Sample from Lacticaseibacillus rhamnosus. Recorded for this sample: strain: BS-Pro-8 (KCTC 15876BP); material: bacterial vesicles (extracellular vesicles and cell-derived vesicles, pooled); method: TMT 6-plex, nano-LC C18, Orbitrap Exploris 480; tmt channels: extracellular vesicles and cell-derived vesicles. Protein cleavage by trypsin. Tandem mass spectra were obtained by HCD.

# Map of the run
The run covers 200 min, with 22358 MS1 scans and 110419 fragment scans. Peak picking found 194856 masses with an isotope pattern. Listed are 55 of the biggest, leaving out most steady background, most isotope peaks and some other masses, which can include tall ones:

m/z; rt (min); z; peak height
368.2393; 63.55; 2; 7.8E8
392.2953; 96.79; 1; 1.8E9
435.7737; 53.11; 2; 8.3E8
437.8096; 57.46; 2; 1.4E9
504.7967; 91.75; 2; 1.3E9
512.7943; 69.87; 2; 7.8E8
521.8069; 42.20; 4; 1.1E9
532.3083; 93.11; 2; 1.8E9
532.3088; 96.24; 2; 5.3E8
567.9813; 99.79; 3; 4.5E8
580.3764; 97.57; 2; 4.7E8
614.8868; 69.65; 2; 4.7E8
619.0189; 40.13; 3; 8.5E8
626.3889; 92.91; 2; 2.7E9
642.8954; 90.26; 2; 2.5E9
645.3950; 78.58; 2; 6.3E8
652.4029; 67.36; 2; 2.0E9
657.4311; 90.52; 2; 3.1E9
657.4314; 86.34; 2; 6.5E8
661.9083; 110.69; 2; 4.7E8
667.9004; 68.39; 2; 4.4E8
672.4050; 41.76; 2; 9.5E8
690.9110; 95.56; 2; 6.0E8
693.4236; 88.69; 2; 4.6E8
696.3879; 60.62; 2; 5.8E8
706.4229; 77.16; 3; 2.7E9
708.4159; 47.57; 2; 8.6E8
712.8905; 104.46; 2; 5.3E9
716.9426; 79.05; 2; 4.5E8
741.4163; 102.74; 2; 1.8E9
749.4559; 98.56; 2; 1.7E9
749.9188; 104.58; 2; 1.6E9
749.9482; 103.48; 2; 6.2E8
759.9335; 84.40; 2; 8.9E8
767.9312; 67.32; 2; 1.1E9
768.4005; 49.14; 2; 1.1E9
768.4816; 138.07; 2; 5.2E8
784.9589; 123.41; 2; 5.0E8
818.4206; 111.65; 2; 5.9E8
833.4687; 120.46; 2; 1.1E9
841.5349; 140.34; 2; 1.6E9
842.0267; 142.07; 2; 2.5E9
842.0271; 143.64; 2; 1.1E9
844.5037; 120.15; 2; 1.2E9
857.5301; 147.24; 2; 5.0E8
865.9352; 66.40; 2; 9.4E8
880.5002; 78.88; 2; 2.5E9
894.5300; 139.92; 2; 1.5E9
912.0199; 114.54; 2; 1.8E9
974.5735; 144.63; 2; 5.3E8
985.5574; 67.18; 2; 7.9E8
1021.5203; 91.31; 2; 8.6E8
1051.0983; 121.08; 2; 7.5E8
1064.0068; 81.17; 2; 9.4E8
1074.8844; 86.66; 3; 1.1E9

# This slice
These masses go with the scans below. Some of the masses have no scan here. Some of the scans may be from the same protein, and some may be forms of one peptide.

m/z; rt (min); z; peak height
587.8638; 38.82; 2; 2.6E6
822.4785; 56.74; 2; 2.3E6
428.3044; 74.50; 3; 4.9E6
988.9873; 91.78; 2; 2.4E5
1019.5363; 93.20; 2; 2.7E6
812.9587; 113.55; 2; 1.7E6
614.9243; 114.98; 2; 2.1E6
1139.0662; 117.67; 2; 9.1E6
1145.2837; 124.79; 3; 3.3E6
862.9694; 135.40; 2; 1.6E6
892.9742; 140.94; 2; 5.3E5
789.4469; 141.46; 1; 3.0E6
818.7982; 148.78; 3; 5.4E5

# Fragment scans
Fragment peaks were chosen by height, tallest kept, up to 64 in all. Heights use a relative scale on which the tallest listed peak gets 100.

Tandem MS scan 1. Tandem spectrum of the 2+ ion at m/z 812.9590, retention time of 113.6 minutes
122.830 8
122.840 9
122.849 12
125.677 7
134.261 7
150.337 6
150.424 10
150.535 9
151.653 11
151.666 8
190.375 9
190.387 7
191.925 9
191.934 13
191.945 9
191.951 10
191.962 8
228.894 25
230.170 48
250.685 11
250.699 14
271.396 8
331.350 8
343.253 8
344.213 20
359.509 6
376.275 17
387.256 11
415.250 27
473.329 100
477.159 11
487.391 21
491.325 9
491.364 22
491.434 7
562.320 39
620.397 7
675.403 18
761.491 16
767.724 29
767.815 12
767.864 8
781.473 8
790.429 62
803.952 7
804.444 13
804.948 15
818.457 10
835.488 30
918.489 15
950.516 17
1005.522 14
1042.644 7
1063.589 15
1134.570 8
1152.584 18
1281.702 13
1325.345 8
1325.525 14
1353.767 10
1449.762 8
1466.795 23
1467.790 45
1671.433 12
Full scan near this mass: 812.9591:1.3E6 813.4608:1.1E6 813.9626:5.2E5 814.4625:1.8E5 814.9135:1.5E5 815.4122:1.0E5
Peaks accounted for:
376.275,y1 +K(+229.16)
473.329,y2 +P
620.397,y3 +F
835.488,y5 +QS
950.516,y6 +D
1063.589,y7 +L
1281.702,y9 +AF
344.213,b1 +(+229.16)-N
415.250,b2 +A
562.320,b3 +F
675.403,b4 +L
790.429,b5 +D
918.489,b6 +Q
1005.522,b7 +S
1152.584,b8 +F
818.457,y5-NH3
1134.570,b8-H2O
387.256,a2
803.952,precursor-H2O²⁺
804.444,precursor-NH3²⁺
230.170,tag ion
804.948,precursor-NH3²⁺ M+1
ID: (+229.16)-NAFLDQSFPK(+229.16)
How sure: very strong, 99%

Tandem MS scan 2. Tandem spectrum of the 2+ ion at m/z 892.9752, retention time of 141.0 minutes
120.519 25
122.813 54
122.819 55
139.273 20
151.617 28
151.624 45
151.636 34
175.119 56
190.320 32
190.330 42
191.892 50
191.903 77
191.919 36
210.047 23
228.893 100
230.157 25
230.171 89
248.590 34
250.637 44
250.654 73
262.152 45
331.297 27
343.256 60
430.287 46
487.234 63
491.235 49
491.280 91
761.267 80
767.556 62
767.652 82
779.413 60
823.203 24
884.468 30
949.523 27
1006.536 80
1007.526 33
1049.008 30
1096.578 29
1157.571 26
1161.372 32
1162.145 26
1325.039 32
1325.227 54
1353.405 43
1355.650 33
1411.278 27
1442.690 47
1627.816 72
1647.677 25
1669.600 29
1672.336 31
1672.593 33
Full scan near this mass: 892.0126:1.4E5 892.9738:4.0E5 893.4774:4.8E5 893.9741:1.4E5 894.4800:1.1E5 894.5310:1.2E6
Peaks accounted for:
175.119,y1 +R
262.152,y2 +S
1006.536,y9
1355.650,y12 +FSD
1442.690,y13 +S
343.256,b1 +(+229.16)-L
430.287,b2 +S
779.413,b5 +FSD
949.523,b7 +LG
1096.578,b8 +F
884.468,precursor-NH3²⁺
230.171,tag ion
ID: (+229.16)-LSFSDLGFIGQESR
How sure: very strong, 99%

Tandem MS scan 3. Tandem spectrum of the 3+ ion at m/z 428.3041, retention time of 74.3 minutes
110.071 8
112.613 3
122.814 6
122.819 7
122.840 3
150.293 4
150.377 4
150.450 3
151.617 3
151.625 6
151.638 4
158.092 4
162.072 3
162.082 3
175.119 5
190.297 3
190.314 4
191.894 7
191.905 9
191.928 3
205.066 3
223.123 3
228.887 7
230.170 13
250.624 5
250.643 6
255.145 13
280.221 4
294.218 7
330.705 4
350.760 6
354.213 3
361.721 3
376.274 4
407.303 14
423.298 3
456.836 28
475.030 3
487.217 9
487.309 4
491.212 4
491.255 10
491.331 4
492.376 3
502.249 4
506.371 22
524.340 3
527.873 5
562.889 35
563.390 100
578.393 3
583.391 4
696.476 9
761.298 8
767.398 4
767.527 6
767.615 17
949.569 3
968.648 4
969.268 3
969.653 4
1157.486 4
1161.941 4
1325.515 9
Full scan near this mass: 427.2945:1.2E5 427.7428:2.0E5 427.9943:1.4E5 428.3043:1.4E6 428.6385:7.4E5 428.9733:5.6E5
Peaks accounted for:
175.119,y1 +R
583.391,y5
696.476,y6 +I
294.218,b1²⁺ +(+229.16)-K(+229.16)
350.760,b2²⁺ +I
407.303,b3²⁺ +I
456.836,b4²⁺ +V
506.371,b5²⁺ +V
158.092,y1-NH3
255.145,y2-NH3
354.213,y3-NH3
230.170,tag ion
ID: (+229.16)-K(+229.16)IIVVPR
How sure: very strong, 99%

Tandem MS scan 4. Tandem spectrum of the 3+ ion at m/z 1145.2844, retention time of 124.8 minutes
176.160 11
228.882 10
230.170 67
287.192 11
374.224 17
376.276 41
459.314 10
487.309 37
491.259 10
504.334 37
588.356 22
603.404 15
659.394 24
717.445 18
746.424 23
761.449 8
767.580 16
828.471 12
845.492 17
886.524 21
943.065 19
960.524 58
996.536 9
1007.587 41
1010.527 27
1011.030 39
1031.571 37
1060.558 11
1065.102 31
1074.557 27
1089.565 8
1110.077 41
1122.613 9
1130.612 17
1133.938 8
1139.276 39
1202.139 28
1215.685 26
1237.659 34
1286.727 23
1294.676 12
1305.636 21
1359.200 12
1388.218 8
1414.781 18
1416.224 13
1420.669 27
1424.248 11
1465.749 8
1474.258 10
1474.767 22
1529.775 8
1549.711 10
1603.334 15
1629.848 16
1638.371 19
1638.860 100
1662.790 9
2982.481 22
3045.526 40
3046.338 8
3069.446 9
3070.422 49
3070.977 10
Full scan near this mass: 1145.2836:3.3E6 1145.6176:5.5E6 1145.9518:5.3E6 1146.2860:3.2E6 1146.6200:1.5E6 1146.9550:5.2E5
Peaks accounted for:
376.276,y1 +K(+229.16)
504.334,y2 +Q
603.404,y3 +V
717.445,y4 +N
1031.571,y7 +ANE
1215.685,y9 +AL
1286.727,y10 +A
1414.781,y11 +Q
886.524,y12²⁺ +K(+229.16)
943.065,y13²⁺ +I
1007.587,y14²⁺ +E
1065.102,y15²⁺ +D
1122.613,y16²⁺ +D
1388.218,y21²⁺
1474.258,y23²⁺ +TA
287.192,b1 +(+229.16)-G
374.224,b2 +S
487.309,b3 +I
588.356,b4 +T
659.394,b5 +A
746.424,b6 +S
845.492,b7 +V
960.524,b8 +D
1089.565,b9 +E
1305.636,b11 +TD
1420.669,b12 +D
1549.711,b13 +E
1662.790,b14 +I
1010.527,b15²⁺ +K(+229.16)
1074.557,b16²⁺ +Q
1110.077,b17²⁺ +A
1202.139,b19²⁺ +AL
1237.659,b20²⁺ +A
1294.676,b21²⁺ +N
1359.200,b22²⁺ +E
1416.224,b23²⁺ +N
1465.749,b24²⁺ +V
1529.775,b25²⁺ +Q
828.471,y5-H2O
459.314,a3
1139.276,precursor-H2O³⁺
230.170,tag ion
1011.030,b15²⁺ M+1
1474.767,y23²⁺ M+1
ID: (+229.16)-GSITASVDETDDEIK(+229.16)QAALANENVQK(+229.16)
How sure: very strong, 99%

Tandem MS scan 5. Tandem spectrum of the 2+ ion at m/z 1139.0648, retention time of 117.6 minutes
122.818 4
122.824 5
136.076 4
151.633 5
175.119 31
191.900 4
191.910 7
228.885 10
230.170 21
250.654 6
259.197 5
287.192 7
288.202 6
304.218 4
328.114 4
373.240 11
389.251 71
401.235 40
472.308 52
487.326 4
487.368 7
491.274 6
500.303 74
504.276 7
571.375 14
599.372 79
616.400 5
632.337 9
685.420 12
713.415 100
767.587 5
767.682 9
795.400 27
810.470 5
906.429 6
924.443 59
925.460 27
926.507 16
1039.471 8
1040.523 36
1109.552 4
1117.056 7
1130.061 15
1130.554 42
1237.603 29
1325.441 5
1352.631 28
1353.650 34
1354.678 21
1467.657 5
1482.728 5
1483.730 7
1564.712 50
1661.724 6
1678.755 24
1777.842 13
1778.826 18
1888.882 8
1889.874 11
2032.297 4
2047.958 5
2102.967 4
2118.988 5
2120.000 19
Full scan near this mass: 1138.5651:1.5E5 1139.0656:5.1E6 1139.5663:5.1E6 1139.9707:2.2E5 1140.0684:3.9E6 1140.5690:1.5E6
Peaks accounted for:
175.119,y1 +R
288.202,y2 +L
389.251,y3 +T
504.276,y4 +D
632.337,y6 +GA
795.400,y7 +Y
924.443,y8 +E
1039.471,y9 +D
1237.603,y11 +VV
1352.631,y12 +D
1467.657,y13 +D
1564.712,y14 +P
1678.755,y15 +N
287.192,b1 +(+229.16)-G
401.235,b2 +N
500.303,b3 +V
599.372,b4 +V
713.415,b5 +N
810.470,b6 +P
1040.523,b8 +DD
1482.728,b12
1888.882,b16
906.429,y8-H2O
1661.724,y15-NH3
259.197,a1
373.240,a2
472.308,a3
571.375,a4
685.420,a5
1130.061,precursor-H2O²⁺
1130.554,precursor-NH3²⁺
328.114,int(PDD)
136.076,immonium Y
230.170,tag ion
1483.730,b12 M+1
1889.874,b16 M+1
ID: (+229.16)-GNVVNPDDVVDEYGADTLR
How sure: very strong, 99%

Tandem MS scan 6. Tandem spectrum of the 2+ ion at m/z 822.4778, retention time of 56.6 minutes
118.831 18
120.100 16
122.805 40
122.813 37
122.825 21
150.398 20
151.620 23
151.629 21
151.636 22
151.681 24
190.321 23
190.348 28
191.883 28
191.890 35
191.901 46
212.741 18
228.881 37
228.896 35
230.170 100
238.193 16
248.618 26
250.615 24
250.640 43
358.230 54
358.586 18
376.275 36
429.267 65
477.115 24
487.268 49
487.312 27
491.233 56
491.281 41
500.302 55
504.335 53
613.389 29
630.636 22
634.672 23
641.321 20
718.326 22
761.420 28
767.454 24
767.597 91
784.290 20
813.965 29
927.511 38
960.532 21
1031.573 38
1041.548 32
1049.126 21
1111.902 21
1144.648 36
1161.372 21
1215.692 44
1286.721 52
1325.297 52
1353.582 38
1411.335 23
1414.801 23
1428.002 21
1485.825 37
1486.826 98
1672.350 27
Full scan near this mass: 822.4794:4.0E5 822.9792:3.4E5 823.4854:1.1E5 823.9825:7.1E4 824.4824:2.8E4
Compared with scan 4, the neutral mass is about 1789.89 Da lighter. The peaks in common include that scan's y1, y2, y7, y9 and y10.
Peaks accounted for:
376.275,y1 +K(+229.16)
504.335,y2 +Q
960.532,y6
1031.573,y7 +A
1144.648,y8 +L
1215.692,y9 +A
1286.721,y10 +A
358.230,b1 +(+229.16)-Q
429.267,b2 +A
500.302,b3 +A
613.389,b4 +L
927.511,b7 +ANE
1041.548,b8 +N
487.312,y2-NH3
813.965,precursor-NH3²⁺
230.170,tag ion
ID: (+229.16)-QAALANENVQK(+229.16)
How sure: very strong, 99%

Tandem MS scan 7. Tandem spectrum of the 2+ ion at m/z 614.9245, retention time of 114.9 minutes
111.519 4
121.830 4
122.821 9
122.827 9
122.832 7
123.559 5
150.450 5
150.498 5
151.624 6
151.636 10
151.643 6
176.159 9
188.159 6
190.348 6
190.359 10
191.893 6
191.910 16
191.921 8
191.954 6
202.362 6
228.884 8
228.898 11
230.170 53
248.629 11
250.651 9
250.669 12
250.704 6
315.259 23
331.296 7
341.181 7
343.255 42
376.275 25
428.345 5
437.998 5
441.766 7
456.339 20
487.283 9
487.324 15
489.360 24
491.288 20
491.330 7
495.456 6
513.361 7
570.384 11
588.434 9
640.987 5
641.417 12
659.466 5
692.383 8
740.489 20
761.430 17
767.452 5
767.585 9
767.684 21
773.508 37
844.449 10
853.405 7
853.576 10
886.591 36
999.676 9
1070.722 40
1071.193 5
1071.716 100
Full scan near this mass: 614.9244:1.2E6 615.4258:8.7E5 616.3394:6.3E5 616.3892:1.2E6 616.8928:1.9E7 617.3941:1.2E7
Peaks accounted for: no assignments
ID: none found

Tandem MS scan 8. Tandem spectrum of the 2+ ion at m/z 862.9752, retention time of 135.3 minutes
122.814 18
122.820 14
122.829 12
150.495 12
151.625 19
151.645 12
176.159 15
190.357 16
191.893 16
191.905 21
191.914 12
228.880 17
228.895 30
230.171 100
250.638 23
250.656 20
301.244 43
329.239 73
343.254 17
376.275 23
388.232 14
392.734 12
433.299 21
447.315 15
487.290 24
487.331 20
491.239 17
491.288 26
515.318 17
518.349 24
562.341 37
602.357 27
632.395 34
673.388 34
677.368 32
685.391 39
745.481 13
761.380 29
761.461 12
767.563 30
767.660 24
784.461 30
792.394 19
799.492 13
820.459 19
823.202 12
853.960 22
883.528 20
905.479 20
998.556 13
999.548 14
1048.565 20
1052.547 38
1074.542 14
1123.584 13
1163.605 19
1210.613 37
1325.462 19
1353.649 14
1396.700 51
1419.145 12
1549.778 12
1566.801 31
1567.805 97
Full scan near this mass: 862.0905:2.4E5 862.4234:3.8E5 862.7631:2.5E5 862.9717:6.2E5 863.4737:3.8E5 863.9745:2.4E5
Peaks accounted for:
376.275,y1 +K(+229.16)
433.299,y2 +G
562.341,y3 +E
677.368,y4 +D
792.394,y5 +D
905.479,y6 +I
1052.547,y7 +F
1123.584,y8 +A
1210.613,y9 +S
1396.700,y10 +W
329.239,b1 +(+229.16)-V
515.318,b2 +W
602.357,b3 +S
673.388,b4 +A
820.459,b5 +F
1048.565,b7 +ID
1163.605,b8 +D
301.244,a1
853.960,precursor-H2O²⁺
230.171,tag ion
ID: (+229.16)-VWSAFIDDEGK(+229.16)
How sure: strong, 90%

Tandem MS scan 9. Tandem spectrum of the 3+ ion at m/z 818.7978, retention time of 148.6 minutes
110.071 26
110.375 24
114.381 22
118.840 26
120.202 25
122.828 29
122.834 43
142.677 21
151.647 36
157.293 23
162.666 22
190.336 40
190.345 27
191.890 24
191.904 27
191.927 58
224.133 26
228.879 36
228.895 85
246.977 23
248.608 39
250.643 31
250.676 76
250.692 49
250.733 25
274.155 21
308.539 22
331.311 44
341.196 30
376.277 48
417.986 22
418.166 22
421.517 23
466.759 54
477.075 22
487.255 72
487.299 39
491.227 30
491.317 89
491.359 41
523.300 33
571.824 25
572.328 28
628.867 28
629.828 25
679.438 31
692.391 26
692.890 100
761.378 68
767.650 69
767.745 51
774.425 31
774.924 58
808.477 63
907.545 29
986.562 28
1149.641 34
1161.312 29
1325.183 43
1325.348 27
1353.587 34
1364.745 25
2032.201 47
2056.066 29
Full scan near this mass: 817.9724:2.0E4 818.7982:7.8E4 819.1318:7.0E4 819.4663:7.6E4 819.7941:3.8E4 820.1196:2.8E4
Peaks accounted for:
376.277,y1 +K(+229.16)
679.438,y4 +GFV
808.477,y5 +E
907.545,y6 +V
466.759,b4²⁺
523.300,b5²⁺ +L
571.824,b6²⁺ +P
692.890,b8²⁺ +LE
774.425,b9²⁺ +Y
572.328,b6²⁺ M+1
ID: (+229.16)-K(+229.16)DDDLPLEYVEGFVK(+229.16)
How sure: very strong, 99%

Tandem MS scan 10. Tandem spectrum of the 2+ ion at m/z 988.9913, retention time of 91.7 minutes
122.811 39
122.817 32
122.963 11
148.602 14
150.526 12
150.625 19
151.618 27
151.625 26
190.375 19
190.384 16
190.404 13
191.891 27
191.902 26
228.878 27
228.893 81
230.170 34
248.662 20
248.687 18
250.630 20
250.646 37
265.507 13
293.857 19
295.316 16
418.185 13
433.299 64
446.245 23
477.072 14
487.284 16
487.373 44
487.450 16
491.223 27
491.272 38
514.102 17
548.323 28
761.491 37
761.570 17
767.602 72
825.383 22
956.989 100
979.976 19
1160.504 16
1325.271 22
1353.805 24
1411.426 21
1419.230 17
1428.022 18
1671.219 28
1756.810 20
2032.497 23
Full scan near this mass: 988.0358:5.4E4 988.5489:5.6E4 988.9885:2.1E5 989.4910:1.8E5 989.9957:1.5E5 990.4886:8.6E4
Peaks accounted for: no assignments
ID: not identified

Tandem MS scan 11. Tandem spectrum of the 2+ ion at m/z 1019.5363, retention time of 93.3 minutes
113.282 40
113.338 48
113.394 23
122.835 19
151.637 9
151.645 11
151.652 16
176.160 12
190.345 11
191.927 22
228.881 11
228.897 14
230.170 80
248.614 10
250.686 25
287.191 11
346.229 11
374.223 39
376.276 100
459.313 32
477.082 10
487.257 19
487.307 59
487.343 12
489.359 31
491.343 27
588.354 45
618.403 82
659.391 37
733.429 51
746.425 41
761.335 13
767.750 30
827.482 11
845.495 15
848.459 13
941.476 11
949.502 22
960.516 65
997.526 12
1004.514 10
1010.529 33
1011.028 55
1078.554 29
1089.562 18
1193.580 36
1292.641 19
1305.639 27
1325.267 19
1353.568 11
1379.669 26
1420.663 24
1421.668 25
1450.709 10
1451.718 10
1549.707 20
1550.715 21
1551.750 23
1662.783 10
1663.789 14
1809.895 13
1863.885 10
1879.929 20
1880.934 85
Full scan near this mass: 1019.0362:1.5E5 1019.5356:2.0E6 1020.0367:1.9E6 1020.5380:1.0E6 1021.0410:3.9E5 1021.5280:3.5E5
Relative to scan 4, this peptide measures about 1395.77 Da lighter. Recurring here: that scan's b7, b8, b9, b11, b12, b13, b14 and y1.
Peaks accounted for:
376.276,y1 +K(+229.16)
489.359,y2 +I
618.403,y3 +E
733.429,y4 +D
848.459,y5 +D
949.502,y6 +T
1078.554,y7 +E
1193.580,y8 +D
1292.641,y9 +V
1379.669,y10 +S
1450.709,y11 +A
1551.750,y12 +T
287.191,b1 +(+229.16)-G
374.223,b2 +S
487.307,b3 +I
588.354,b4 +T
659.391,b5 +A
746.425,b6 +S
845.495,b7 +V
960.516,b8 +D
1089.562,b9 +E
1305.639,b11 +TD
1420.663,b12 +D
1549.707,b13 +E
1662.783,b14 +I
827.482,b7-H2O
346.229,a2
459.313,a3
1010.529,precursor-H2O²⁺
1011.028,precursor-NH3²⁺
230.170,tag ion
1421.668,b12 M+1
1451.718,y11 M+1
1550.715,b13 M+1
1663.789,b14 M+1
ID: (+229.16)-GSITASVDETDDEIK(+229.16)
How sure: very strong, 99%

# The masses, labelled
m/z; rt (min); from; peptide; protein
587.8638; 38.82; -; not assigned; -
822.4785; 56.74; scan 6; (+229.16)-QAALANENVQK(+229.16); leuS
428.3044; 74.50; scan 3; (+229.16)-K(+229.16)IIVVPR; leuS
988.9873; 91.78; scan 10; not assigned; -
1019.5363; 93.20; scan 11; (+229.16)-GSITASVDETDDEIK(+229.16); leuS
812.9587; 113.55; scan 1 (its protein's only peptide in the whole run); (+229.16)-NAFLDQSFPK(+229.16); UPF0346 protein BWR10_06710 (A0A0D6UCT1) (rests on one peptide)
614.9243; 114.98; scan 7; not assigned; -
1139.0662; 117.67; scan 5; (+229.16)-GNVVNPDDVVDEYGADTLR; leuS
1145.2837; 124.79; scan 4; (+229.16)-GSITASVDETDDEIK(+229.16)QAALANENVQK(+229.16); leuS
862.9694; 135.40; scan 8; (+229.16)-VWSAFIDDEGK(+229.16); leuS
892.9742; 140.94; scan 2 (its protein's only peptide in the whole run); (+229.16)-LSFSDLGFIGQESR; Helix-turn-helix domain-containing protein (A0A853J6H1) (rests on one peptide)
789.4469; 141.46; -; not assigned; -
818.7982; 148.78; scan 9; (+229.16)-K(+229.16)DDDLPLEYVEGFVK(+229.16); leuS

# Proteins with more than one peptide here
- Scans 3, 4, 5, 6, 8, 9 and 11: 7 peptides of Leucine--tRNA ligase (leuS, A0A508YUM4). These scans cover residues 581-599, 629-639, 688-702, 755-780 and 789-795 of its 803 residues.